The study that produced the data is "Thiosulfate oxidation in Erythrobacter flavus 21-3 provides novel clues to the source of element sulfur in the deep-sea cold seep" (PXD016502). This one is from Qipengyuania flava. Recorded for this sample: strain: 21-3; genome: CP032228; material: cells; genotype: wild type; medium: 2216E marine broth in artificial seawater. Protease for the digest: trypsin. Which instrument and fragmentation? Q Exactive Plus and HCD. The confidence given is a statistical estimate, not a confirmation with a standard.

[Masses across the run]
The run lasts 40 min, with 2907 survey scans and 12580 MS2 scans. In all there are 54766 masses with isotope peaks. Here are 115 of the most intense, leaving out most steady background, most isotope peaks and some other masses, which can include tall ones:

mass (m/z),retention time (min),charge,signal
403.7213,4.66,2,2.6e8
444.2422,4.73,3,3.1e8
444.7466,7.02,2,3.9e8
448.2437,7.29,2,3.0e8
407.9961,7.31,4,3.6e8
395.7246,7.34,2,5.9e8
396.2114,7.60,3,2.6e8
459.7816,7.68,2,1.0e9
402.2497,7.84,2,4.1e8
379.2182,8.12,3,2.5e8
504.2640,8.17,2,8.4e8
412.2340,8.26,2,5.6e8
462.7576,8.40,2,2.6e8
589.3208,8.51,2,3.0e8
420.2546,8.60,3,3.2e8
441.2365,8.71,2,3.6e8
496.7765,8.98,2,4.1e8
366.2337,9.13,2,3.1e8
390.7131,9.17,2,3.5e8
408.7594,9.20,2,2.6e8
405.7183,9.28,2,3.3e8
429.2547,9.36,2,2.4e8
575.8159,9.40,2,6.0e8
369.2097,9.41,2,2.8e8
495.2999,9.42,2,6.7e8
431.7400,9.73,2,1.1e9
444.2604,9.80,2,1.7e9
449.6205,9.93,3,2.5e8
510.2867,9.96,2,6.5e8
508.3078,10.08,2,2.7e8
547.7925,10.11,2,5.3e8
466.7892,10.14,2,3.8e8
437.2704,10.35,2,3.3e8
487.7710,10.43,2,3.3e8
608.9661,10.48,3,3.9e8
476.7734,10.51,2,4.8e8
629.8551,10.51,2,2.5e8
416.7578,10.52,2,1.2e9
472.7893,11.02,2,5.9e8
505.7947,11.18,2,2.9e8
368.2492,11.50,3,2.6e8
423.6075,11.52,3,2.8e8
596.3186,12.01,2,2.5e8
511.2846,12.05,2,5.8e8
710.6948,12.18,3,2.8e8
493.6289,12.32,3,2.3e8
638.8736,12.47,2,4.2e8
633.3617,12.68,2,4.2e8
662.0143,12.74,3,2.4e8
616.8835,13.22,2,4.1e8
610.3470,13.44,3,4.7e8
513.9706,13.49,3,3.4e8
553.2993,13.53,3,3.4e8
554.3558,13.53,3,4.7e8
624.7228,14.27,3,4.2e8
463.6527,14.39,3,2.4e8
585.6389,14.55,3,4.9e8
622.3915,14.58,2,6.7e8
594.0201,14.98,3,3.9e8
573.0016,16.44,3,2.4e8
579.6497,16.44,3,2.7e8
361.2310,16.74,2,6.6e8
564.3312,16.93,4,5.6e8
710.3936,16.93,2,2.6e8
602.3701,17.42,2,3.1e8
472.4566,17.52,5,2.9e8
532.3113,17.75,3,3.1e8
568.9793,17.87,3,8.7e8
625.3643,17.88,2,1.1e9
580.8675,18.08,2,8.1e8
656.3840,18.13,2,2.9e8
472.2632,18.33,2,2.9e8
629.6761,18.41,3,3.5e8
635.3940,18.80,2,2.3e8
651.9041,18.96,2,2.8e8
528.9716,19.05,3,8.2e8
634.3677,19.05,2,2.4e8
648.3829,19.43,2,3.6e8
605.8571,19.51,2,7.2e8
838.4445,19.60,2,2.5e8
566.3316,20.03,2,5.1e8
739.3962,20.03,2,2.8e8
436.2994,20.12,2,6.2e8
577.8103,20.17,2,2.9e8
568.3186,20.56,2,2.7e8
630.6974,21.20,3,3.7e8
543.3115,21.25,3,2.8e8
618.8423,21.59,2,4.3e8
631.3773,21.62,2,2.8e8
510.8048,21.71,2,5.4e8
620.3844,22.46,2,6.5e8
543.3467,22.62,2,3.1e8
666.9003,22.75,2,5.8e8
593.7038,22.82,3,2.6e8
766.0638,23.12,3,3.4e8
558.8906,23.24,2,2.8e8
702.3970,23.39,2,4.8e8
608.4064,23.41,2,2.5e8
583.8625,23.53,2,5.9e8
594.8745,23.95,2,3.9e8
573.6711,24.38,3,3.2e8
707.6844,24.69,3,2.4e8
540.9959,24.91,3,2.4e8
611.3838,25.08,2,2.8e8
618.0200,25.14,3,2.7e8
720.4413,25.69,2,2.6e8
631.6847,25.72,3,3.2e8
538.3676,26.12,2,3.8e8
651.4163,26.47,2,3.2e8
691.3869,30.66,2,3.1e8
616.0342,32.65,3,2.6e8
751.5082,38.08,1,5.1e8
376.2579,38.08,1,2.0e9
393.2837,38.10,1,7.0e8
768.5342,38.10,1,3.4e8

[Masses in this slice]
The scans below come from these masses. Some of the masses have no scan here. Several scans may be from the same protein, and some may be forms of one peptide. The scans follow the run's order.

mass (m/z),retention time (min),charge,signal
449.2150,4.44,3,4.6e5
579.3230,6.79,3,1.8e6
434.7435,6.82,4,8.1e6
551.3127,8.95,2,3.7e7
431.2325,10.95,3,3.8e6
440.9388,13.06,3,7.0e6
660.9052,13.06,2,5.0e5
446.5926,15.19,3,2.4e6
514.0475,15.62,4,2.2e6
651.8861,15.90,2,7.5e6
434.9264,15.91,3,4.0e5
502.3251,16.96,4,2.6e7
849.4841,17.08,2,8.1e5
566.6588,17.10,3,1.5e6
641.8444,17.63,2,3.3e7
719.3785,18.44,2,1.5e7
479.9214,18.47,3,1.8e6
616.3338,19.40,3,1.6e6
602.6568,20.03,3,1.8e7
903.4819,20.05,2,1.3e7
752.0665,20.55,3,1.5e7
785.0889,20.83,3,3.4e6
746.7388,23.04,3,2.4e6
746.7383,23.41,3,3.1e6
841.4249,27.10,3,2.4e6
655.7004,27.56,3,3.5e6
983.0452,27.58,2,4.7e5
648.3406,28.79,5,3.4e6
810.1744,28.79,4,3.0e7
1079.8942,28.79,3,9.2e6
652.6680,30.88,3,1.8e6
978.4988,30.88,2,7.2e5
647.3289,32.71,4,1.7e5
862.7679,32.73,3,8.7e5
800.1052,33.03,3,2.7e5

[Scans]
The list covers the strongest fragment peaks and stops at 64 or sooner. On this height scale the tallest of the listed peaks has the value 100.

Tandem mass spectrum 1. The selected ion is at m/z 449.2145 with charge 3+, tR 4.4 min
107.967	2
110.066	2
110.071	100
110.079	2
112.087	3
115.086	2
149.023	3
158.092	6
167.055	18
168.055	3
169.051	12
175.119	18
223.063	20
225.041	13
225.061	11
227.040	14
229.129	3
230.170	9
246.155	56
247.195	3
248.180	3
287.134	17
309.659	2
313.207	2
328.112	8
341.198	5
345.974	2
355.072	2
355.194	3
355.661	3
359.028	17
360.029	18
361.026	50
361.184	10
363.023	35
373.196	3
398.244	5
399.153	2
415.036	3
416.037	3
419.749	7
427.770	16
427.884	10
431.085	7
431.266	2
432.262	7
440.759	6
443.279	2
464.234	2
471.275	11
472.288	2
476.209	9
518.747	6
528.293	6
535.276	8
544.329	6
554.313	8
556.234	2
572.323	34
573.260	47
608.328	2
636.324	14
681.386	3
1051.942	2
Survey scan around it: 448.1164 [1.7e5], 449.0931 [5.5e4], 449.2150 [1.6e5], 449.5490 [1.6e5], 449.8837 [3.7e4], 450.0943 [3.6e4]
Labelled peaks: 175.119 is y1+ +R, 246.155 is y2+ +A, 361.184 is y3+ +D, 476.209 is y4+ +D, 573.260 is y5+ +P, 287.134 is y5++, 355.661 is y6++ +H, 464.234 is b2+ +[+229.1629]-M[+15.9949]S, 535.276 is b3+ +A, 636.324 is b4+ +T, 158.092 is y1-NH3+, 229.129 is y2-NH3+, 556.234 is y5-NH3+, 471.275 is b3-CH4SO+, 572.323 is b4-CH4SO+, 608.328 is a4+, 427.884 is precursor-CH4SO+++, 328.112 is internal PDD, 399.153 is internal PDDA, 110.071 is Imm-H, 112.087 is Imm-R-NH3, 230.170 is cleaved tag
Top candidate: [+229.1629]-M[+15.9949]SATHPDDAR
How sure: 0.99
Protein: Na(+)/H(+) antiporter NhaA (nhaA_1, A0A3T1CGY2, Qipengyuania flava)

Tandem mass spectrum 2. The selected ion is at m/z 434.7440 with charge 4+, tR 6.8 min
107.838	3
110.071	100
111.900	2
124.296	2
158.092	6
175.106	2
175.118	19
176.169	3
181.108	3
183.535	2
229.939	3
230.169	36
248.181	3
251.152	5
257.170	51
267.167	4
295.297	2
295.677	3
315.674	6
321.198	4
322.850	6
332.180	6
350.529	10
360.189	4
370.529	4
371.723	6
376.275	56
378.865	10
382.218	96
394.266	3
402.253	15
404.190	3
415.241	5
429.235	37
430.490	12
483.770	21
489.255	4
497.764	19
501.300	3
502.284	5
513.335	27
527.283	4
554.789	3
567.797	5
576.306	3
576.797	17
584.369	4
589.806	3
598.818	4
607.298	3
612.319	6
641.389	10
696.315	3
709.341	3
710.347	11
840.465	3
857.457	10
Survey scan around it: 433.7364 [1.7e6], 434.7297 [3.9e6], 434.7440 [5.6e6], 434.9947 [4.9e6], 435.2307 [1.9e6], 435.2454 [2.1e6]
Labelled peaks: 376.275 is y1+ +K[+229.1629], 513.335 is y2+ +H, 257.170 is y2++, 584.369 is y3+ +A, 641.389 is y4+ +G, 321.198 is y4++, 371.723 is y5++ +T, 501.300 is b2+ +[+229.1629]-RD, 251.152 is b2++, 315.674 is b3++ +E, 857.457 is b5+ +LN, 429.235 is b5++, 497.764 is b6++ +H, 332.180 is b6+++, 576.797 is b8++ +TG, 612.319 is b9++ +A, 489.255 is b6-NH3++, 567.797 is b8-H2O++, 430.490 is precursor-NH3++++, 110.071 is Imm-H, 230.169 is cleaved tag
Top candidate: [+229.1629]-RDELNHTGAHK[+229.1629]
How sure: 0.99
Protein: Tryptophan synthase beta chain (trpB, A0A5P6NFH0, Qipengyuania flava)

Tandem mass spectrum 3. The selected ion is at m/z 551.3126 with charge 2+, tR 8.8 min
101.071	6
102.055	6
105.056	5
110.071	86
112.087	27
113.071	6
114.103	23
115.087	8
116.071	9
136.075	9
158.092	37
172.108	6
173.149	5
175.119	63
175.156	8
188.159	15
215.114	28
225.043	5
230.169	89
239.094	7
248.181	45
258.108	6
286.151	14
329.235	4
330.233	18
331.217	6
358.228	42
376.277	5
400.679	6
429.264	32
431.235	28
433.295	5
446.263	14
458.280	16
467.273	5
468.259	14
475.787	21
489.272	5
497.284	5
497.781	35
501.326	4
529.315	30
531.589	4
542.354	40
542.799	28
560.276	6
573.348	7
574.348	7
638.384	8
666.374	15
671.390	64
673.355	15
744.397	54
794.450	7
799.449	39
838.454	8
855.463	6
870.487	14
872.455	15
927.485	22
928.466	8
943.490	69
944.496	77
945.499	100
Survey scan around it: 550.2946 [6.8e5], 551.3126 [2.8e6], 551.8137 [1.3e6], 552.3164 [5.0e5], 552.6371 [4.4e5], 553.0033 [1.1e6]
Labelled peaks: 175.119 is y1+ +R, 431.235 is y4+ +QAG, 560.276 is y5+ +E, 673.355 is y6+ +L, 744.397 is y7+ +A, 358.228 is b1+ +[+229.1629]-Q, 429.264 is b2+ +A, 542.354 is b3+ +L, 671.390 is b4+ +E, 799.449 is b5+ +Q, 870.487 is b6+ +A, 158.092 is y1-NH3+, 215.114 is y2-NH3+, 286.151 is y3-NH3+, 330.233 is a1+, 542.799 is precursor-NH3++, 101.071 is Imm-Q, 102.055 is Imm-E, 112.087 is Imm-R-NH3, 230.169 is cleaved tag
Top candidate: [+229.1629]-QALEQAGR
How sure: 0.99
Protein: Beta-ketoacyl-ACP synthase III (D0Y83_08575, A0A5P6NBC0, Qipengyuania flava)

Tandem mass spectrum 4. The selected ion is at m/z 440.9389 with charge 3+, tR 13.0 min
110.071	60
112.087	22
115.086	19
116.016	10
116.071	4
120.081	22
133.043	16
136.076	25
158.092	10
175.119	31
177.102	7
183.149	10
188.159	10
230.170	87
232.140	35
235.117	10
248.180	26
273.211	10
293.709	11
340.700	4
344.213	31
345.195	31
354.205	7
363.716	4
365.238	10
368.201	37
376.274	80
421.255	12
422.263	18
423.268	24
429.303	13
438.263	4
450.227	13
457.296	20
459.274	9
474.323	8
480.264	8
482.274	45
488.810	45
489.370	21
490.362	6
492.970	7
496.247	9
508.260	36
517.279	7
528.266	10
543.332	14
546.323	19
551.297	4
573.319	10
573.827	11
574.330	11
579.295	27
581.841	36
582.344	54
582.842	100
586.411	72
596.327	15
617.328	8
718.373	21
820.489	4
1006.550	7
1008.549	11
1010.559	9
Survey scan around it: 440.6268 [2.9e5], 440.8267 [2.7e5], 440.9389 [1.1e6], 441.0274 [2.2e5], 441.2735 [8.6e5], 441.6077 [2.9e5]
Labelled peaks: 376.274 is y1+ +K[+229.1629], 586.411 is y3+ +PL, 293.709 is y3++, 488.810 is y6++ +YAR, 345.195 is b1+ +[+229.1629]-D, 508.260 is b2+ +Y, 579.295 is b3+ +A, 368.201 is b4++ +R, 718.373 is b4-NH3+, 480.264 is a2+, 551.297 is a3+, 112.087 is Imm-R-NH3, 136.076 is Imm-Y, 230.170 is cleaved tag
Top candidate: [+229.1629]-DYARPLK[+229.1629]
How sure: 0.95
Protein: Lipoprotein (EKJ_11090, A0A3T1CH03, Qipengyuania flava)

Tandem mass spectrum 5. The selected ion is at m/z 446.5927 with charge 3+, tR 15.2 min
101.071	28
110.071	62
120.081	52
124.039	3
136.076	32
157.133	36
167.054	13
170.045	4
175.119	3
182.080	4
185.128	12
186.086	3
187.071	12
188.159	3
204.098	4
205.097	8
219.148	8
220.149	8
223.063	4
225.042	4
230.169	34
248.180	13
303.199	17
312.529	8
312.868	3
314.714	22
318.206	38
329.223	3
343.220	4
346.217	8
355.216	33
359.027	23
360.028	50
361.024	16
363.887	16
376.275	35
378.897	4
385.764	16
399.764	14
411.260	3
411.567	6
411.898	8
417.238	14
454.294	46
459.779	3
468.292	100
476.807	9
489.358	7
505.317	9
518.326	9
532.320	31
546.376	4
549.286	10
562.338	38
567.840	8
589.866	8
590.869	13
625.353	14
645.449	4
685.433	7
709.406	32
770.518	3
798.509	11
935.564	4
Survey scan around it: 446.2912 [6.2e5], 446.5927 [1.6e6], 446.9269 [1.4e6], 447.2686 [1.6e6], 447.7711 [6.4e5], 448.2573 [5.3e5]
Labelled peaks: 204.098 is y2+ +NA, 685.433 is b3+ +[+229.1629]-RLW, 343.220 is b3++, 399.764 is b4++ +L, 468.292 is b5++ +H, 532.320 is b6++ +Q, 567.840 is b7++ +A, 186.086 is y2-H2O+, 187.071 is y2-NH3+, 459.779 is b5-NH3++, 101.071 is Imm-Q, 110.071 is Imm-H, 230.169 is cleaved tag
Top candidate: [+229.1629]-RLWLHQANA
How sure: 0.95
Protein: Beta-ketoacyl-ACP synthase III (D0Y83_08575, A0A5P6NBC0, Qipengyuania flava)

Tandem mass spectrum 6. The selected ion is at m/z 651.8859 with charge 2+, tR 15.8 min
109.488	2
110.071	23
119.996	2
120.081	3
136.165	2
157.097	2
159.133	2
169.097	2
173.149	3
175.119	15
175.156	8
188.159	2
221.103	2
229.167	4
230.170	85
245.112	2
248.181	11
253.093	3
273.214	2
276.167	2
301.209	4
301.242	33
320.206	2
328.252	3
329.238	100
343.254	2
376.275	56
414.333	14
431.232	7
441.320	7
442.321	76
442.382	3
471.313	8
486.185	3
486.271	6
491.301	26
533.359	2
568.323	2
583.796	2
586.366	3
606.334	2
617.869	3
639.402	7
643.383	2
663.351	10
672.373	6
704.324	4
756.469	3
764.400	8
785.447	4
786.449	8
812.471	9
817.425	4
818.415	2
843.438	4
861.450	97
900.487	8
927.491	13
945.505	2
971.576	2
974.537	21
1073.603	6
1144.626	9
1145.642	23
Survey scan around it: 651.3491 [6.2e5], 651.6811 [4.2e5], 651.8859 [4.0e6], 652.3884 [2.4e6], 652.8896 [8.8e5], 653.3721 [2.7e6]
Labelled peaks: 376.275 is y1+ +K[+229.1629], 491.301 is y2+ +D, 606.334 is y3+ +N[+0.9840], 663.351 is y4+ +G, 764.400 is y5+ +T, 861.450 is y6+ +P, 431.232 is y6++, 974.537 is y7+ +I, 329.238 is b1+ +[+229.1629]-V, 442.321 is b2+ +I, 812.471 is b6+, 927.491 is b7+ +D, 843.438 is y6-H2O+, 301.242 is a1+, 414.333 is a2+, 643.383 is precursor-NH3++, 486.185 is internal PTGN[+0.9840]D, 230.170 is cleaved tag
Top candidate: [+229.1629]-VIPTGN[+0.9840]DK[+229.1629]
How sure: 0.99
Protein: Beta sliding clamp (dnaN, A0A3T1CJB2, Qipengyuania flava)

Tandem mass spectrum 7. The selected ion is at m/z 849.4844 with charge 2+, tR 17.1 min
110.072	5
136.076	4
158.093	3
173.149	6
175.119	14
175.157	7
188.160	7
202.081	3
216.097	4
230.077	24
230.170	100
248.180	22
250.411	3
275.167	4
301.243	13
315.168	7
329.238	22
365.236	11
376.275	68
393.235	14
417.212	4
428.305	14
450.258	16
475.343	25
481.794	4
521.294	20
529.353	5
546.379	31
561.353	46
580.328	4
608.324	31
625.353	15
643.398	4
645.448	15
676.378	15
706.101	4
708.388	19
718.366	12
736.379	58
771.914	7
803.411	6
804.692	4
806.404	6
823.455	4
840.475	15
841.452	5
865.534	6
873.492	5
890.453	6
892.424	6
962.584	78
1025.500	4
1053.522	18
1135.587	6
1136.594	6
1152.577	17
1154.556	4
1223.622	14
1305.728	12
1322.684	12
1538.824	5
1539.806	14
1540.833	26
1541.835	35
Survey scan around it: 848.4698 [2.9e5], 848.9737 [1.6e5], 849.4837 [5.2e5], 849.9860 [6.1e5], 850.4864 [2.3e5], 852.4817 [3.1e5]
Labelled peaks: 376.275 is y1+ +K[+229.1629], 475.343 is y2+ +V, 546.379 is y3+ +A, 645.448 is y4+ +V, 865.534 is y6+ +GY, 962.584 is y7+ +P, 481.794 is y7++, 1305.728 is y11+, 393.235 is b1+ +[+229.1629]-Y, 450.258 is b2+ +G, 521.294 is b3+ +A, 608.324 is b4+ +S, 736.379 is b5+ +Q, 890.453 is b7+ +PG, 1053.522 is b8+ +Y, 1152.577 is b9+ +V, 1223.622 is b10+ +A, 1322.684 is b11+ +V, 529.353 is y3-NH3+, 580.328 is y9-H2O++, 718.366 is b5-H2O+, 365.236 is a1+, 708.388 is a5+, 840.475 is precursor-H2O++, 216.097 is internal SQ, 417.212 is internal PGYV, 136.076 is Imm-Y, 230.170 is cleaved tag
Top candidate: [+229.1629]-YGASQPGYVAVK[+229.1629]
How sure: 0.99
Protein: Lipoprotein (EKJ_11090, A0A3T1CH03, Qipengyuania flava)

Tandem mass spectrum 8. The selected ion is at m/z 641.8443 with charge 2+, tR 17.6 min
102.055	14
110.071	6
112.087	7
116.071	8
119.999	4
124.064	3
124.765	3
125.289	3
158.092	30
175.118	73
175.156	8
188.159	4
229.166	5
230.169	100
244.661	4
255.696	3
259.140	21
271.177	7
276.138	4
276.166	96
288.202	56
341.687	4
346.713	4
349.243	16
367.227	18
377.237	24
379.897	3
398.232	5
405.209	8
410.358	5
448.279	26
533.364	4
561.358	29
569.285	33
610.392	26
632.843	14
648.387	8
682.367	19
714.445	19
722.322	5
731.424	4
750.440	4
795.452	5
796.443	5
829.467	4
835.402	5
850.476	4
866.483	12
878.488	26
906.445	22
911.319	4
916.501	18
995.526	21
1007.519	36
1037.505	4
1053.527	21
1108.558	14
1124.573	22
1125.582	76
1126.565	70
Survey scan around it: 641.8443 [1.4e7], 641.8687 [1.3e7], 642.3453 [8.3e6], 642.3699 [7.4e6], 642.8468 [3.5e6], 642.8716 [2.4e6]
Labelled peaks: 175.118 is y1+ +R, 276.166 is y2+ +T, 405.209 is y3+ +E, 722.322 is y6+ +STE, 835.402 is y7+ +I, 906.445 is y8+ +A, 377.237 is b1+ +[+229.1629]-F, 448.279 is b2+ +A, 561.358 is b3+ +I, 648.387 is b4+ +S, 878.488 is b6+ +TE, 1007.519 is b7+ +E, 1108.558 is b8+ +T, 158.092 is y1-NH3+, 259.140 is y2-NH3+, 731.424 is b5-H2O+, 349.243 is a1+, 533.364 is a3+, 632.843 is precursor-H2O++, 102.055 is Imm-E, 112.087 is Imm-R-NH3, 230.169 is cleaved tag
Top candidate: [+229.1629]-FAISTEETR
How sure: 0.99
Protein: Beta sliding clamp (dnaN, A0A3T1CJB2, Qipengyuania flava)
Further peaks fit a co-eluting peptide: [+229.1629]-HSDLIAELR, charge 2, m/z 641.87; its peaks: 288.202 is y2+, 569.285 is b3+, 682.367 is b4+, 714.445 is y6+, 795.452 is b5+, 916.501 is y8+, 995.526 is b7+

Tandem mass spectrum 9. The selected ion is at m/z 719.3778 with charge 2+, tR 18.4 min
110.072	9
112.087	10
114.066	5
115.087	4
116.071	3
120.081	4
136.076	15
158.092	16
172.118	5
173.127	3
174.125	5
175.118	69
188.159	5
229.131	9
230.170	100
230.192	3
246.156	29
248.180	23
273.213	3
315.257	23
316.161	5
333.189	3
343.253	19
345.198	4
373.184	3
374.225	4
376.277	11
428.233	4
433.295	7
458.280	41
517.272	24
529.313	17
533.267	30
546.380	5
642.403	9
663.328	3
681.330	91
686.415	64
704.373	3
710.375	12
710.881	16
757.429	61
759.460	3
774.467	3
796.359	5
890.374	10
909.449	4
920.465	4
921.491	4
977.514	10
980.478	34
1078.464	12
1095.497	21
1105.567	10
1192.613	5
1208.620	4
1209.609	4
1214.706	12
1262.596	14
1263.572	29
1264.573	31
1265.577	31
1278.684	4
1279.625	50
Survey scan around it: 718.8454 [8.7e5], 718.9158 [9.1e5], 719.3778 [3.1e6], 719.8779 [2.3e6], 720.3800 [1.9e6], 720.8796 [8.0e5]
Labelled peaks: 175.118 is y1+ +R, 246.156 is y2+ +A, 333.189 is y3+ +S, 681.330 is y7+, 796.359 is y8+ +D, 909.449 is y9+ +I, 980.478 is y10+ +A, 1095.497 is y11+ +D, 343.253 is b1+ +[+229.1629]-I, 458.280 is b2+ +D, 529.313 is b3+ +A, 642.403 is b4+ +I, 757.429 is b5+ +D, 977.514 is b7+ +YG, 1105.567 is b9+ +AG, 1192.613 is b10+ +S, 158.092 is y1-NH3+, 229.131 is y2-NH3+, 316.161 is y3-NH3+, 373.184 is y4-NH3+, 663.328 is y7-H2O+, 1078.464 is y11-NH3+, 315.257 is a1+, 710.375 is precursor-H2O++, 112.087 is Imm-R-NH3, 136.076 is Imm-Y, 230.170 is cleaved tag, 710.881 is precursor-H2O++ isotope
Top candidate: [+229.1629]-IDAIDYGAGSAR
How sure: 0.99
Protein: Secreted protein (D0Y83_12815, A0A5P6NDC6, Qipengyuania flava)

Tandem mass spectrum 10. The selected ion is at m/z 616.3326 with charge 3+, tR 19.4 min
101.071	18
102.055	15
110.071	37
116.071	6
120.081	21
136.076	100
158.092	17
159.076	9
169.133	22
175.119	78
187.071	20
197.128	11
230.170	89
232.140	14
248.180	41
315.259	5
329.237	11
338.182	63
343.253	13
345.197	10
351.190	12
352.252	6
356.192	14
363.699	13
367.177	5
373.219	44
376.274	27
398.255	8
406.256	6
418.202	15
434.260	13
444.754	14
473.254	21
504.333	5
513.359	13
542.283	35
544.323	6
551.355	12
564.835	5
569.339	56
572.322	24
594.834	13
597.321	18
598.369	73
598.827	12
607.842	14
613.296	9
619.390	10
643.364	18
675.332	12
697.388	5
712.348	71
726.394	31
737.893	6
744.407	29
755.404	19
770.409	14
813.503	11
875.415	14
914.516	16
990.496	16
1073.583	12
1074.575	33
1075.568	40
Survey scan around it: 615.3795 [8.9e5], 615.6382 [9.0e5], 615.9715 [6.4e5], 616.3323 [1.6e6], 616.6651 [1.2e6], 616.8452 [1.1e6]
Labelled peaks: 175.119 is y1+ +R, 598.369 is y5+, 770.409 is y7+ +GD, 990.496 is y9+ +GY, 345.197 is b1+ +[+229.1629]-D, 473.254 is b2+ +Q, 572.322 is b3+ +V, 643.364 is b4+ +A, 744.407 is b5+ +T, 914.516 is b7+ +LG, 158.092 is y1-NH3+, 726.394 is b5-H2O+, 544.323 is a3+, 101.071 is Imm-Q, 136.076 is Imm-Y, 230.170 is cleaved tag
Top candidate: [+229.1629]-DQVATLGYGDPVVQR
How sure: 0.99
Protein: Protein-export membrane protein SecF (secF, A0A3T1CHM8, Qipengyuania flava)
Further peaks fit a co-eluting peptide: [+229.1629]-GFYDYSGEQPVPTR, charge 3, m/z 615.64; its peaks: 373.219 is y3+, 434.260 is b2+, 569.339 is y5+, 597.321 is b3+, 712.348 is b4+, 875.415 is b5+

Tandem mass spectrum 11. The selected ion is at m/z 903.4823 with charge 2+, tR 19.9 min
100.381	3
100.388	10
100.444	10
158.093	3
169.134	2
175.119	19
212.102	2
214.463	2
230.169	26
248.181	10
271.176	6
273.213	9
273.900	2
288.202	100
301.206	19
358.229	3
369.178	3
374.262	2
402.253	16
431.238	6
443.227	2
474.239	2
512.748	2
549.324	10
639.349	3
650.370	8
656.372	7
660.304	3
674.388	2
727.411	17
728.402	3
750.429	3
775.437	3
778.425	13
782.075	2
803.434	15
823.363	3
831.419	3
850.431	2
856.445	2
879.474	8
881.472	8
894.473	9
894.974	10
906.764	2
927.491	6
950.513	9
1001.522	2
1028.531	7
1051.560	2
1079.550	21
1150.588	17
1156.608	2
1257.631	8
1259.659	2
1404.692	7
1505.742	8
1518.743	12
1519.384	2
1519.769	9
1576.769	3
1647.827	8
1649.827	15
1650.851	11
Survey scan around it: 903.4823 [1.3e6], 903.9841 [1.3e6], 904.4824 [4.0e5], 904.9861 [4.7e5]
Labelled peaks: 175.119 is y1+ +R, 288.202 is y2+ +L, 656.372 is y6+, 727.411 is y7+ +A, 856.445 is y8+ +E, 927.491 is y9+ +A, 1028.531 is y10+ +T, 1156.608 is y11+ +Q, 1257.631 is y12+ +T, 1404.692 is y13+ +F, 1505.742 is y14+ +T, 301.206 is b1+ +[+229.1629]-A, 402.253 is b2+ +T, 549.324 is b3+ +F, 650.370 is b4+ +T, 778.425 is b5+ +Q, 879.474 is b6+ +T, 950.513 is b7+ +A, 1079.550 is b8+ +E, 1150.588 is b9+ +A, 1518.743 is b13+, 158.093 is y1-NH3+, 271.176 is y2-NH3+, 443.227 is y4-NH3+, 639.349 is y6-NH3+, 273.213 is a1+, 374.262 is a2+, 750.429 is a5+, 1051.560 is a8+, 894.473 is precursor-H2O++, 894.974 is precursor-NH3++, 369.178 is internal AEAP, 230.169 is cleaved tag
Top candidate: [+229.1629]-ATFTQTAEAPVGDLR
How sure: 0.99
Protein: Protein-export membrane protein SecF (secF, A0A3T1CHM8, Qipengyuania flava)

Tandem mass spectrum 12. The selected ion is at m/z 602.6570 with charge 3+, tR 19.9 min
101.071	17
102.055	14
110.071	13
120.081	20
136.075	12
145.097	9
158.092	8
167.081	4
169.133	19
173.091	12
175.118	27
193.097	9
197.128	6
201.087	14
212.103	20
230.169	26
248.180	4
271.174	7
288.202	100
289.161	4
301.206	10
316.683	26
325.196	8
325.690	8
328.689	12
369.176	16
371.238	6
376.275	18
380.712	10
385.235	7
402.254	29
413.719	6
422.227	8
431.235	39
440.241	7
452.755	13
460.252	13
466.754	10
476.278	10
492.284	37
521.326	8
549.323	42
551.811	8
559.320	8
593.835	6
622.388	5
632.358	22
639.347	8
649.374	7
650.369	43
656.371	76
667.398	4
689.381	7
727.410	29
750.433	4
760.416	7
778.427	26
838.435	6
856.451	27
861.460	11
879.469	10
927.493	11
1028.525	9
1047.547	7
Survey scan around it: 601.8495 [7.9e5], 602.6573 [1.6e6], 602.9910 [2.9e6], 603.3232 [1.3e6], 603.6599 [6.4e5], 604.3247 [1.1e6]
The same neutral mass as scan 11, at another charge and at about the same time. The peaks in common include scan 11's b6+, y1+, y2+, y6+, y7+, y8+, y9+ and y10+.
Labelled peaks: 175.118 is y1+ +R, 288.202 is y2+ +L, 460.252 is y4+ +GD, 559.320 is y5+ +V, 656.371 is y6+ +P, 328.689 is y6++, 727.410 is y7+ +A, 856.451 is y8+ +E, 927.493 is y9+ +A, 1028.525 is y10+ +T, 301.206 is b1+ +[+229.1629]-A, 402.254 is b2+ +T, 549.323 is b3+ +F, 650.369 is b4+ +T, 778.427 is b5+ +Q, 879.469 is b6+ +T, 158.092 is y1-NH3+, 271.174 is y2-NH3+, 639.347 is y6-NH3+, 838.435 is y8-H2O+, 632.358 is b4-H2O+, 760.416 is b5-H2O+, 861.460 is b6-H2O+, 521.326 is a3+, 750.433 is a5+, 145.097 is internal TA-CO, 169.133 is internal PV-CO, 173.091 is internal TA, 197.128 is internal PV, 201.087 is internal AE, 369.176 is internal AEAP, 101.071 is Imm-Q, 102.055 is Imm-E, 120.081 is Imm-F, 230.169 is cleaved tag
Top candidate: [+229.1629]-ATFTQTAEAPVGDLR
How sure: 0.99
Protein: Protein-export membrane protein SecF (secF, A0A3T1CHM8, Qipengyuania flava)

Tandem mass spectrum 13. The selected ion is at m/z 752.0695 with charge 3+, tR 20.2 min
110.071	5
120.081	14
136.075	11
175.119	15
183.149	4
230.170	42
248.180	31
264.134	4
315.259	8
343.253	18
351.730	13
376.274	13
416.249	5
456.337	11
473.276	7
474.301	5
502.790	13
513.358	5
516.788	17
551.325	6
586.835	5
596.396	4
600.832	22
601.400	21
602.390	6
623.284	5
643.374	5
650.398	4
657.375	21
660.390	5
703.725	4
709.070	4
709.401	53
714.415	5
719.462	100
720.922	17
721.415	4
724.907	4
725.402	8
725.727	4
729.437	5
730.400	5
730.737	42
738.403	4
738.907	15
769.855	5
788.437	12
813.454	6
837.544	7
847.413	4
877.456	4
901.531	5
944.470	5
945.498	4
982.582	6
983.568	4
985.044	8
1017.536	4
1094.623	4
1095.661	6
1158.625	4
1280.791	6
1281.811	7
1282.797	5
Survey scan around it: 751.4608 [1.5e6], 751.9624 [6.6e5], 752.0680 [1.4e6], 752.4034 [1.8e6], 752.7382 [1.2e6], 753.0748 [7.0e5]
Labelled peaks: 175.119 is y1+ +R, 351.730 is b2++ +[+229.1629]-K[+229.1629]D, 416.249 is b3++ +E, 473.276 is b4++ +N, 516.788 is b5++ +S, 600.832 is b7++ +PA, 657.375 is b8++ +L, 738.907 is b9++ +Y, 788.437 is b10++ +V, 877.456 is y7-CH4SO+, 1158.625 is y10-CH4SO+, 730.400 is b9-NH3++, 730.737 is precursor-CH4SO+++, 136.075 is Imm-Y, 230.170 is cleaved tag
Top candidate: [+229.1629]-K[+229.1629]DENSPALYVLM[+15.9949]PM[+15.9949]R
How sure: 0.99
Protein: Beta sliding clamp (dnaN, A0A3T1CJB2, Qipengyuania flava)

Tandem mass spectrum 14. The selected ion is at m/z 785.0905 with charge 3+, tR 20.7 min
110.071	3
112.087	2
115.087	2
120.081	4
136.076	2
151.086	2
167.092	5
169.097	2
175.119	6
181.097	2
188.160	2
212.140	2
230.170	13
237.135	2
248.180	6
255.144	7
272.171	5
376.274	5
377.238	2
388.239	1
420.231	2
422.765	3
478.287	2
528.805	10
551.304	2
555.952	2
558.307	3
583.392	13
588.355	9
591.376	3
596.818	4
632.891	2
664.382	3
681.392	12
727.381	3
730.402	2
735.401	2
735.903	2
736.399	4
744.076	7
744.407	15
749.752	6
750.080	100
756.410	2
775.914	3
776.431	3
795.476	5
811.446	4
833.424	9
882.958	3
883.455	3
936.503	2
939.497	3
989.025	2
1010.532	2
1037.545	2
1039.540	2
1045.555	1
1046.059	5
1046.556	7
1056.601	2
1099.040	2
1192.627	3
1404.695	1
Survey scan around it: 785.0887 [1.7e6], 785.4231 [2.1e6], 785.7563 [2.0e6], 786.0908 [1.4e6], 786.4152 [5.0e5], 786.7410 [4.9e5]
Labelled peaks: 175.119 is y1+ +R, 272.171 is y2+ +P, 583.392 is y5+ +VIV, 795.476 is y7+ +PD, 833.424 is y15++, 377.238 is b1+ +[+229.1629]-F, 478.287 is b2+ +T, 591.376 is b3+ +L, 422.765 is b5++ +PR, 1056.601 is b7+ +PD, 528.805 is b7++, 255.144 is y2-NH3+, 681.392 is y6-NH3+, 112.087 is Imm-R-NH3, 120.081 is Imm-F, 230.170 is cleaved tag
Top candidate: [+229.1629]-FTLPRPDGAE[+57.0215]GMPDVIVPR
How sure: 0.55
Runners-up: [+229.1629]-FTLPRPDGAEGM[+57.0215]PDVIVPR (0.10)
Protein: Beta sliding clamp (dnaN, A0A3T1CJB2, Qipengyuania flava), if the peptide is right

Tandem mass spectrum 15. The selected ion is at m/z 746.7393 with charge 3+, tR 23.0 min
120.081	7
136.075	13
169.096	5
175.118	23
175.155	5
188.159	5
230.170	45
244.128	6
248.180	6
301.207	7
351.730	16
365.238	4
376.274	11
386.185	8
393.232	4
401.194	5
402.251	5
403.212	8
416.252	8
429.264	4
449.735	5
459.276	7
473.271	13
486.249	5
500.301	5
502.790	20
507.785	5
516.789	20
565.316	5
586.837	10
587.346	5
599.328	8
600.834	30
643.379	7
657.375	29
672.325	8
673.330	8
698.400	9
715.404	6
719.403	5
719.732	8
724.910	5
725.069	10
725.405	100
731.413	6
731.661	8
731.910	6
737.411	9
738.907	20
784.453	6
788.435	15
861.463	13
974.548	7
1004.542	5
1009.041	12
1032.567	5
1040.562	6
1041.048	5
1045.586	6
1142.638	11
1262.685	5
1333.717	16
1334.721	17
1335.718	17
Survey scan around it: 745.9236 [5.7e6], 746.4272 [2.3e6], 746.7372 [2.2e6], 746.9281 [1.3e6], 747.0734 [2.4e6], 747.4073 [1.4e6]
Compared with scan 13, the neutral mass is about 15.99 Da lighter. The peaks in common include scan 13's b3++, b4++, b5++, b7++, b8++, b9++, b10++ and y1+.
Labelled peaks: 175.118 is y1+ +R, 403.212 is y3+ +PM, 351.730 is b2++ +[+229.1629]-K[+229.1629]D, 416.252 is b3++ +E, 473.271 is b4++ +N, 1032.567 is b5+ +S, 516.789 is b5++, 565.316 is b6++ +P, 600.834 is b7++ +A, 657.375 is b8++ +L, 738.907 is b9++ +Y, 788.435 is b10++ +V, 386.185 is y3-NH3+, 486.249 is y4-CH4SO+, 599.328 is y5-CH4SO+, 698.400 is y6-CH4SO+, 861.463 is y7-CH4SO+, 974.548 is y8-CH4SO+, 1045.586 is y9-CH4SO+, 1142.638 is y10-CH4SO+, 507.785 is b5-H2O++, 725.405 is precursor-CH4SO+++, 136.075 is Imm-Y, 230.170 is cleaved tag
Top candidate: [+229.1629]-K[+229.1629]DENSPALYVLM[+15.9949]PMR
How sure: 0.98
Protein: Beta sliding clamp (dnaN, A0A3T1CJB2, Qipengyuania flava)

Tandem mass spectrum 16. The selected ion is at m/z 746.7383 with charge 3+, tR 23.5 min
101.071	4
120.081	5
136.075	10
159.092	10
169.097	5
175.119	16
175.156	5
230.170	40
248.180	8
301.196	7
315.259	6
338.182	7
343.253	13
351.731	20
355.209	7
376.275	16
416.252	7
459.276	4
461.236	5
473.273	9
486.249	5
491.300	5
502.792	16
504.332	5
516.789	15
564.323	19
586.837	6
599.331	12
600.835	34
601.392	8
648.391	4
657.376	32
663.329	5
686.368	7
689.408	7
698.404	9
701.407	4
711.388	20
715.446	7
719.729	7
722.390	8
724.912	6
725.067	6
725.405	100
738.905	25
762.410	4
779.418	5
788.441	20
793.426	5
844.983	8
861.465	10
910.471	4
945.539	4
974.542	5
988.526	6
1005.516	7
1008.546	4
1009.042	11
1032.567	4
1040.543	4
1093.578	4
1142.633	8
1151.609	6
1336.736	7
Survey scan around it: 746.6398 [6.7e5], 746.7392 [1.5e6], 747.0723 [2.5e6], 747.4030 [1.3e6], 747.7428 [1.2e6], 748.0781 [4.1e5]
The same precursor as scan 15. A modification may sit on another residue here, which would move the fragments between the two sites. Shared peaks include that scan's b4++, b5+, b5++, b7++, b8++, b9++, b10++ and y1+.
Labelled peaks: 175.119 is y1+ +R, 663.329 is y5+, 351.731 is b2++ +[+229.1629]-K[+229.1629]D, 416.252 is b3++ +E, 945.539 is b4+ +N, 473.273 is b4++, 1032.567 is b5+ +S, 516.789 is b5++, 600.835 is b7++ +PA, 657.376 is b8++ +L, 738.905 is b9++ +Y, 788.441 is b10++ +V, 844.983 is b11++ +L, 355.209 is y3-CH4SO+, 486.249 is y4-CH4SO+, 599.331 is y5-CH4SO+, 698.404 is y6-CH4SO+, 861.465 is y7-CH4SO+, 974.542 is y8-CH4SO+, 1142.633 is y10-CH4SO+, 725.405 is precursor-CH4SO+++, 136.075 is Imm-Y, 230.170 is cleaved tag
Top candidate: [+229.1629]-K[+229.1629]DENSPALYVLMPM[+15.9949]R
How sure: 0.60
Runners-up: [+229.1629]-K[+229.1629]DENSPALYVLM[+15.9949]PMR (0.40)
Protein: Beta sliding clamp (dnaN, A0A3T1CJB2, Qipengyuania flava)

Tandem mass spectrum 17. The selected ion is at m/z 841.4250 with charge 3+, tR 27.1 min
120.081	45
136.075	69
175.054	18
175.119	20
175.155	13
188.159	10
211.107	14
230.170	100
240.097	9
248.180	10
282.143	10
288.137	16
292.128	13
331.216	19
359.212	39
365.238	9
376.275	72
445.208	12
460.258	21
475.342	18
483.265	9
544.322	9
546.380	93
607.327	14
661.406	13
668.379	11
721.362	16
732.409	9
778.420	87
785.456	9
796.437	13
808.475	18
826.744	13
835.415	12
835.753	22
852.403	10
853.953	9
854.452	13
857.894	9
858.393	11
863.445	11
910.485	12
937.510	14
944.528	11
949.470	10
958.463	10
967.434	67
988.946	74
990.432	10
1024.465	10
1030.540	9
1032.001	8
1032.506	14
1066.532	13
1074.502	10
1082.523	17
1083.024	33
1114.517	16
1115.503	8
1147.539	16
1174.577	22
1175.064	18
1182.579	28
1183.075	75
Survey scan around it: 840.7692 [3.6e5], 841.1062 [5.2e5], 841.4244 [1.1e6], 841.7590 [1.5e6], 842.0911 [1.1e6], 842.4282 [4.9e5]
Labelled peaks: 376.275 is y1+ +K[+229.1629], 475.342 is y2+ +V, 546.380 is y3+ +A, 661.406 is y4+ +D, 808.475 is y5+ +F, 937.510 is y6+ +E, 778.420 is y11++, 958.463 is y15++, 1032.001 is y16++ +F, 1082.523 is y17++ +T, 359.212 is b1+ +[+229.1629]-E, 460.258 is b2+ +T, 607.327 is b3+ +F, 721.362 is b5+ +GG, 852.403 is b6+ +M, 967.434 is b7+ +D, 1114.517 is b8+ +F, 857.894 is b13++, 988.946 is b15++ +FD, 1024.465 is b16++ +A, 949.470 is y15-H2O++, 331.216 is a1+, 835.415 is precursor-H2O+++, 835.753 is precursor-NH3+++, 120.081 is Imm-F, 230.170 is cleaved tag, 858.393 is b13++ isotope, 1032.506 is y16++ isotope, 1083.024 is y17++ isotope
Top candidate: [+229.1629]-ETFGGMDFVSREEFDAVK[+229.1629]
How sure: 0.99
Protein: Accessory factor UbiK family protein (EKJ_21580, A0A3T1CK02, Qipengyuania flava)

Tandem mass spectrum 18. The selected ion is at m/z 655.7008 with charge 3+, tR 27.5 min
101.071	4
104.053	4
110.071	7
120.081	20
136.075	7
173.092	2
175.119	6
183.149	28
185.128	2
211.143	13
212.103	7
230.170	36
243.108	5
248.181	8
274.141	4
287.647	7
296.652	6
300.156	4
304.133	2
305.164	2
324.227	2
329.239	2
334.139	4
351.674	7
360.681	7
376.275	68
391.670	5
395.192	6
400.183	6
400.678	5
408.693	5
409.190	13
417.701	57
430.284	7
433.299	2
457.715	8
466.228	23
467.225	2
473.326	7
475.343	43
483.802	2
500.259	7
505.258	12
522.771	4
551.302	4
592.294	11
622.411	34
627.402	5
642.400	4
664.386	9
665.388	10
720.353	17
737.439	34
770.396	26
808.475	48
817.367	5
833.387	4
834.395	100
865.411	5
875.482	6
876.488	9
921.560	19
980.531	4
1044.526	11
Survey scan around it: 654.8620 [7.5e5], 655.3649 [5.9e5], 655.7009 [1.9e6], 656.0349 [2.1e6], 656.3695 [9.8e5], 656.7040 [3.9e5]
Labelled peaks: 376.275 is y1+ +K[+229.1629], 475.343 is y2+ +V, 622.411 is y3+ +F, 737.439 is y4+ +D, 808.475 is y5+ +A, 921.560 is y6+ +I, 505.258 is b2+ +[+229.1629]-M[+15.9949]Q, 592.294 is b3+ +S, 720.353 is b4+ +Q, 834.395 is b5+ +N, 1044.526 is b7+ +PL, 770.396 is b5-CH4SO+, 817.367 is b5-NH3+, 980.531 is b7-CH4SO+, 183.149 is internal PL-CO, 185.128 is internal IA, 211.143 is internal PL, 212.103 is internal NP, 243.108 is internal QN, 300.156 is internal IAD, 324.227 is internal PLI, 334.139 is internal ADF, 101.071 is Imm-Q, 104.053 is Imm-M, 120.081 is Imm-F, 230.170 is cleaved tag
Top candidate: [+229.1629]-M[+15.9949]QSQNPLIADFVK[+229.1629]
How sure: 0.99
Protein: Accessory factor UbiK family protein (EKJ_21580, A0A3T1CK02, Qipengyuania flava)

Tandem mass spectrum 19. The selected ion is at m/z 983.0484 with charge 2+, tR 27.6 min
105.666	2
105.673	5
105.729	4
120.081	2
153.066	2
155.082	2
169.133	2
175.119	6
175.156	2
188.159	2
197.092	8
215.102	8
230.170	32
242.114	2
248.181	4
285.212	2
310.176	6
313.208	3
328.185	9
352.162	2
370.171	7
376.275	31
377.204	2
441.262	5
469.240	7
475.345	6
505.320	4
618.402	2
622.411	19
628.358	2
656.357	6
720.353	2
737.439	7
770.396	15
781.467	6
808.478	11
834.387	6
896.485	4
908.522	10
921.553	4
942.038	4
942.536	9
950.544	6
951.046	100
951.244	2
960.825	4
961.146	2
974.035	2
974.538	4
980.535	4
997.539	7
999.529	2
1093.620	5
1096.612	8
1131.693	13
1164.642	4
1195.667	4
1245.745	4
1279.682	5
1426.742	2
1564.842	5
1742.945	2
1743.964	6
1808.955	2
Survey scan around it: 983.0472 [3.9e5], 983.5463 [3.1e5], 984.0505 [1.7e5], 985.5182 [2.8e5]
Same neutral mass as scan 18, in a different charge state and at about the same time. Shared peaks include that scan's b4+, b5+, y1+, y2+, y3+, y4+, y5+ and y6+.
Labelled peaks: 376.275 is y1+ +K[+229.1629], 475.345 is y2+ +V, 622.411 is y3+ +F, 737.439 is y4+ +D, 808.478 is y5+ +A, 921.553 is y6+ +I, 1131.693 is y8+ +PL, 1245.745 is y9+ +N, 377.204 is b1+ +[+229.1629]-M[+15.9949], 720.353 is b4+ +QSQ, 834.387 is b5+ +N, 441.262 is b2-CH4SO+, 656.357 is b4-CH4SO+, 770.396 is b5-CH4SO+, 980.535 is b7-CH4SO+, 1093.620 is b8-CH4SO+, 1279.682 is b10-CH4SO+, 1426.742 is b11-CH4SO+, 951.046 is precursor-CH4SO++, 974.035 is precursor-H2O++, 974.538 is precursor-NH3++, 120.081 is Imm-F, 230.170 is cleaved tag
Top candidate: [+229.1629]-M[+15.9949]QSQNPLIADFVK[+229.1629]
How sure: 0.99
Protein: Accessory factor UbiK family protein (EKJ_21580, A0A3T1CK02, Qipengyuania flava)

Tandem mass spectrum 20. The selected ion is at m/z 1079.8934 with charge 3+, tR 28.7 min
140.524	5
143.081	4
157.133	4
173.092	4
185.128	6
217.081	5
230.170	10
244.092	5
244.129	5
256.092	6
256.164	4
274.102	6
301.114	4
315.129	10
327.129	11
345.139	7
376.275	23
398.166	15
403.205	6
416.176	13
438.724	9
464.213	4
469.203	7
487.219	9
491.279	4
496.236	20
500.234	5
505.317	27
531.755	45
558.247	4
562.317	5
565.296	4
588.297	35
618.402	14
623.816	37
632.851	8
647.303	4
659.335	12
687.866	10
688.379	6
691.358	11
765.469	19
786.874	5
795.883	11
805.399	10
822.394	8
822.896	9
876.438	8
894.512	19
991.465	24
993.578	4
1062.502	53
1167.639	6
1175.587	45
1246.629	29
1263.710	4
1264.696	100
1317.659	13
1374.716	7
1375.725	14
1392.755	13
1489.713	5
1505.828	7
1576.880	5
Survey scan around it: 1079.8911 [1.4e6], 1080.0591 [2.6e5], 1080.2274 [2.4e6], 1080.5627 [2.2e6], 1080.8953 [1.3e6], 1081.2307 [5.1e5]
Labelled peaks: 376.275 is y1+ +K[+229.1629], 505.317 is y2+ +E, 618.402 is y3+ +I, 765.469 is y4+ +F, 894.512 is y5+ +E, 993.578 is y6+ +V, 1167.639 is y8+ +SS, 1264.696 is y9+ +P, 632.851 is y9++, 1392.755 is y10+ +Q, 1505.828 is y11+ +L, 1576.880 is y12+ +A, 491.279 is b2+ +[+229.1629]-FN, 562.317 is b3+ +A, 691.358 is b4+ +E, 805.399 is b5+ +N, 876.438 is b6+ +A, 991.465 is b7+ +D, 1062.502 is b8+ +A, 1175.587 is b9+ +I, 1246.629 is b10+ +A, 1317.659 is b11+ +A, 1489.713 is b13+ +GD, 1375.725 is y10-NH3+, 143.081 is internal AA, 157.133 is internal AI-CO, 173.092 is internal TA, 185.128 is internal AI, 217.081 is internal DT, 244.092 is internal EN, 244.129 is internal TAA, 256.092 is internal GDT-H2O, 256.164 is internal AIA, 274.102 is internal GDT, 301.114 is internal NAD, 315.129 is internal NAE, 345.139 is internal AGDT, 500.234 is internal PSSVE, 647.303 is internal PSSVEF, 230.170 is cleaved tag
Top candidate: [+229.1629]-FNAENADAIAAGDTAALQPSSVEFIEK[+229.1629]
How sure: 0.99
Protein: Beta-ketoacyl-ACP synthase III (D0Y83_08575, A0A5P6NBC0, Qipengyuania flava)

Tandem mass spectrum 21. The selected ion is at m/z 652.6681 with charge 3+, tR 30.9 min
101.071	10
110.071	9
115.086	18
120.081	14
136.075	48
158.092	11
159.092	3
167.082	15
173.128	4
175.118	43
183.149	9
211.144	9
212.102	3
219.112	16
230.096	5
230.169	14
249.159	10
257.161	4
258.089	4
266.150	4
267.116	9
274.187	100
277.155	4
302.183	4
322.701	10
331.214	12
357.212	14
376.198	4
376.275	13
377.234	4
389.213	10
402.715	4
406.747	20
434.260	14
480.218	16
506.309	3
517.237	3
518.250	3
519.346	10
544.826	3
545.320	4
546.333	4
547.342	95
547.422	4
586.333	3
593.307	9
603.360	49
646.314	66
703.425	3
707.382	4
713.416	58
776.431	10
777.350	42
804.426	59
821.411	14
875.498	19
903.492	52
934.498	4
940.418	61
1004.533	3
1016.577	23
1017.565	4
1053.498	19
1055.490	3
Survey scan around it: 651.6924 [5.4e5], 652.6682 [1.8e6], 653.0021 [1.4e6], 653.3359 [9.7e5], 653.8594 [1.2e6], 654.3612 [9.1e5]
Labelled peaks: 175.118 is y1+ +R, 274.187 is y2+ +V, 389.213 is y3+ +D, 518.250 is y4+ +E, 646.314 is y6+ +GA, 777.350 is y7+ +M, 940.418 is y8+ +Y, 1053.498 is y9+ +I, 377.234 is b1+ +[+229.1629]-F, 434.260 is b2+ +G, 547.342 is b3+ +L, 804.426 is b5+ +PC[+57.0215], 903.492 is b6+ +V, 1016.577 is b7+ +I, 158.092 is y1-NH3+, 257.161 is y2-NH3+, 519.346 is a3+, 776.431 is a5+, 875.498 is a6+, 183.149 is internal LP-CO, 211.144 is internal LP, 230.096 is internal PC[+57.0215]-CO, 249.159 is internal IY-CO, 258.089 is internal PC[+57.0215], 277.155 is internal IY, 120.081 is Imm-F, 136.075 is Imm-Y, 230.169 is cleaved tag
Top candidate: [+229.1629]-FGLPC[+57.0215]VIYMGAEDVR
How sure: 0.99
Protein: Tryptophan synthase beta chain (trpB, A0A5P6NFH0, Qipengyuania flava)

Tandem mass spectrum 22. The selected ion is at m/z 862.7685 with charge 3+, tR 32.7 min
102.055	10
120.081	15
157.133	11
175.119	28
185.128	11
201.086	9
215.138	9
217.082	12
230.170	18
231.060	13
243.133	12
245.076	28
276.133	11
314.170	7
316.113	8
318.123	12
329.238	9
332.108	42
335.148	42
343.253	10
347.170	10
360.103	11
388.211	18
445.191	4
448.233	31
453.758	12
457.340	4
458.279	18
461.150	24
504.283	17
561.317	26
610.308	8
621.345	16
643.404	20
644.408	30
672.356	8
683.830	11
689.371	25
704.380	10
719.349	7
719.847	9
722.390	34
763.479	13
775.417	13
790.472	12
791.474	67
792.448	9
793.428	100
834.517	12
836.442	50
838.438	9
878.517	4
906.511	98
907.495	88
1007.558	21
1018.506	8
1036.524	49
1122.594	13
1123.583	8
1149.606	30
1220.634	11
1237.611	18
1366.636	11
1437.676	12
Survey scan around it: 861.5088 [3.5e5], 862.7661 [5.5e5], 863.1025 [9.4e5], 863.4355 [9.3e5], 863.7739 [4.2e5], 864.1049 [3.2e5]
Labelled peaks: 175.119 is y1+ +R, 335.148 is y2+ +C[+57.0215], 448.233 is y3+ +L, 561.317 is y4+ +L, 689.371 is y5+ +Q, 836.442 is y6+ +F, 1036.524 is y8+ +EA, 1149.606 is y9+ +L, 1220.634 is y10+ +A, 329.238 is b1+ +[+229.1629]-V, 458.279 is b2+ +E, 621.345 is b3+ +Y, 722.390 is b4+ +T, 793.428 is b5+ +A, 906.511 is b6+ +I, 1007.558 is b7+ +T, 1122.594 is b8+ +D, 1237.611 is b9+ +D, 318.123 is y2-NH3+, 1018.506 is y8-H2O+, 704.380 is b4-H2O+, 775.417 is b5-H2O+, 878.517 is a6+, 157.133 is internal AI-CO, 185.128 is internal AI, 201.086 is internal EA, 215.138 is internal IT, 217.082 is internal TD, 231.060 is internal DD, 243.133 is internal LE, 245.076 is internal DE, 276.133 is internal FQ, 314.170 is internal EAL, 316.113 is internal DEA, 332.108 is internal TDD, 347.170 is internal AFQ, 360.103 is internal DDE, 445.191 is internal ITDD, 461.150 is internal TDDE, 102.055 is Imm-E, 120.081 is Imm-F, 230.170 is cleaved tag
Top candidate: [+229.1629]-VEYTAITDDEALEAFQLLC[+57.0215]R
How sure: 0.99
Protein: Tryptophan synthase beta chain (trpB, A0A5P6NFH0, Qipengyuania flava)

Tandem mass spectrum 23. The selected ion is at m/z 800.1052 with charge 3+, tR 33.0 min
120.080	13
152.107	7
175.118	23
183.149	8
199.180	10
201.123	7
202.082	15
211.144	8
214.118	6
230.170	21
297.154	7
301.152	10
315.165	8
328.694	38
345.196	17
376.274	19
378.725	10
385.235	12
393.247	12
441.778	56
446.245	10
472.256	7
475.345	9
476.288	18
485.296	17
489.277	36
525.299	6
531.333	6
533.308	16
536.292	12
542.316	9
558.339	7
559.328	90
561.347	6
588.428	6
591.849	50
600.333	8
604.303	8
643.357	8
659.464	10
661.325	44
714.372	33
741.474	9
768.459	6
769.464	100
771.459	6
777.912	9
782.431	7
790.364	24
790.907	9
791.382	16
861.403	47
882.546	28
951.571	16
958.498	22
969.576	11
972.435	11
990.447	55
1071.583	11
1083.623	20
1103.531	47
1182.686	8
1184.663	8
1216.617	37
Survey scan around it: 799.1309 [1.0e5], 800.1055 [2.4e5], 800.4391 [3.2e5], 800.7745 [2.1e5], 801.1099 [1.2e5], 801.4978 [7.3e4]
Labelled peaks: 175.118 is y1+ +R, 489.277 is y4+ +NSL, 604.303 is y5+ +D, 661.325 is y6+ +G, 790.364 is y7+ +E, 861.403 is y8+ +A, 990.447 is y9+ +E, 1103.531 is y10+ +I, 1216.617 is y11+ +L, 345.196 is b1+ +[+229.1629]-N[+0.9840], 446.245 is b2+ +T, 559.328 is b3+ +I, 769.464 is b5+ +PI, 882.546 is b6+ +L, 969.576 is b7+ +S, 1083.623 is b8+ +N, 1182.686 is b9+ +V, 972.435 is y9-H2O+, 951.571 is b7-H2O+, 531.333 is a3+, 741.474 is a5+, 183.149 is internal IP-CO, 201.123 is internal LS, 202.082 is internal SN, 211.144 is internal IP, 214.118 is internal NV, 297.154 is internal LSN-H2O, 301.152 is internal SNV, 315.165 is internal LSN, 525.299 is internal PILSN, 230.170 is cleaved tag
Top candidate: [+229.1629]-N[+0.9840]TIPILSNVLIEAEGDNSLR
How sure: 0.99
Protein: Beta sliding clamp (dnaN, A0A3T1CJB2, Qipengyuania flava)

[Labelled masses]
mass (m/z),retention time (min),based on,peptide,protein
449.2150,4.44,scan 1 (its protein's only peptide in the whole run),[+229.1629]-M[+15.9949]SATHPDDAR,Na(+)/H(+) antiporter NhaA (A0A3T1CGY2) (rests on one peptide)
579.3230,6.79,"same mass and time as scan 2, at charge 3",[+229.1629]-RDELNHTGAHK[+229.1629],trpB
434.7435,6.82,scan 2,[+229.1629]-RDELNHTGAHK[+229.1629],trpB
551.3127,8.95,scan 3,[+229.1629]-QALEQAGR,Beta-ketoacyl-ACP synthase III (A0A5P6NBC0)
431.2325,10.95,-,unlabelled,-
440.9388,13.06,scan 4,[+229.1629]-DYARPLK[+229.1629],Lipoprotein (A0A3T1CH03)
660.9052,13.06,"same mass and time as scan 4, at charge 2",[+229.1629]-DYARPLK[+229.1629],Lipoprotein (A0A3T1CH03)
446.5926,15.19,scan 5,[+229.1629]-RLWLHQANA,Beta-ketoacyl-ACP synthase III (A0A5P6NBC0)
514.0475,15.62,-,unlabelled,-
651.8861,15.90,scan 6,[+229.1629]-VIPTGN[+0.9840]DK[+229.1629],dnaN
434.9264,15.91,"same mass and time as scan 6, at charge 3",[+229.1629]-VIPTGN[+0.9840]DK[+229.1629],dnaN
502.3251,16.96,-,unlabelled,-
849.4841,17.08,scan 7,[+229.1629]-YGASQPGYVAVK[+229.1629],Lipoprotein (A0A3T1CH03)
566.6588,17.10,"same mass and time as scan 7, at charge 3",[+229.1629]-YGASQPGYVAVK[+229.1629],Lipoprotein (A0A3T1CH03)
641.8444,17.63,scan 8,[+229.1629]-FAISTEETR,dnaN
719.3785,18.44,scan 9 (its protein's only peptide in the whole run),[+229.1629]-IDAIDYGAGSAR,Secreted protein (A0A5P6NDC6) (rests on one peptide)
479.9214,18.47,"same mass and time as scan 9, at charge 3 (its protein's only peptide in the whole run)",[+229.1629]-IDAIDYGAGSAR,Secreted protein (A0A5P6NDC6) (rests on one peptide)
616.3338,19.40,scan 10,[+229.1629]-DQVATLGYGDPVVQR,secF
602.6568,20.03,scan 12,[+229.1629]-ATFTQTAEAPVGDLR,secF
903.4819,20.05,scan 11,[+229.1629]-ATFTQTAEAPVGDLR,secF
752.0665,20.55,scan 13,[+229.1629]-K[+229.1629]DENSPALYVLM[+15.9949]PM[+15.9949]R,dnaN
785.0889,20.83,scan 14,[+229.1629]-FTLPRPDGAE[+57.0215]GMPDVIVPR (uncertain),"dnaN, if the peptide is right"
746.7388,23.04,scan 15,[+229.1629]-K[+229.1629]DENSPALYVLM[+15.9949]PMR,dnaN
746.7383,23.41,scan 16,[+229.1629]-K[+229.1629]DENSPALYVLMPM[+15.9949]R (site uncertain),dnaN
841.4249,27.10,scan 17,[+229.1629]-ETFGGMDFVSREEFDAVK[+229.1629],Accessory factor UbiK family protein (A0A3T1CK02)
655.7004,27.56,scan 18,[+229.1629]-M[+15.9949]QSQNPLIADFVK[+229.1629],Accessory factor UbiK family protein (A0A3T1CK02)
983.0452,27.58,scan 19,[+229.1629]-M[+15.9949]QSQNPLIADFVK[+229.1629],Accessory factor UbiK family protein (A0A3T1CK02)
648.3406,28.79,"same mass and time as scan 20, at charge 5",[+229.1629]-FNAENADAIAAGDTAALQPSSVEFIEK[+229.1629],Beta-ketoacyl-ACP synthase III (A0A5P6NBC0)
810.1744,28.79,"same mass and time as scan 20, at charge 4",[+229.1629]-FNAENADAIAAGDTAALQPSSVEFIEK[+229.1629],Beta-ketoacyl-ACP synthase III (A0A5P6NBC0)
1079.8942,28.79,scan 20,[+229.1629]-FNAENADAIAAGDTAALQPSSVEFIEK[+229.1629],Beta-ketoacyl-ACP synthase III (A0A5P6NBC0)
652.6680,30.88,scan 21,[+229.1629]-FGLPC[+57.0215]VIYMGAEDVR,trpB
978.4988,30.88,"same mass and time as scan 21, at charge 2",[+229.1629]-FGLPC[+57.0215]VIYMGAEDVR,trpB
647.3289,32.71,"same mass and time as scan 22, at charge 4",[+229.1629]-VEYTAITDDEALEAFQLLC[+57.0215]R,trpB
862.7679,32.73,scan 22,[+229.1629]-VEYTAITDDEALEAFQLLC[+57.0215]R,trpB
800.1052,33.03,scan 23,[+229.1629]-N[+0.9840]TIPILSNVLIEAEGDNSLR,dnaN

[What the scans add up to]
- Scans 2, 21 and 22: 3 peptides of Tryptophan synthase beta chain (trpB, A0A5P6NFH0, Qipengyuania flava). These scans cover residues 88-98, 137-151 and 333-352 of its 405 residues.
- Scans 3, 5 and 20: 3 peptides of Beta-ketoacyl-ACP synthase III (D0Y83_08575, A0A5P6NBC0, Qipengyuania flava). These scans cover residues 41-67, 113-120 and 300-308 of its 380 residues.
- Scans 4 and 7: 2 peptides of Lipoprotein (EKJ_11090, A0A3T1CH03, Qipengyuania flava). These scans cover residues 111-117 and 220-231 of its 297 residues.
- Scans 6, 8, 13, 15, 16 and 23: 4 peptides of Beta sliding clamp (dnaN, A0A3T1CJB2, Qipengyuania flava). These scans cover residues 25-44, 144-152, 255-262 and 359-373 of its 374 residues. Scan 14 may belong here too.
- Scans 10, 11 and 12: 2 peptides of Protein-export membrane protein SecF (secF, A0A3T1CHM8, Qipengyuania flava). These scans cover residues 56-85 of its 325 residues.
- Scans 17, 18 and 19: 2 peptides of Accessory factor UbiK family protein (EKJ_21580, A0A3T1CK02, Qipengyuania flava). These scans cover residues 1-13 and 39-56 of its 81 residues.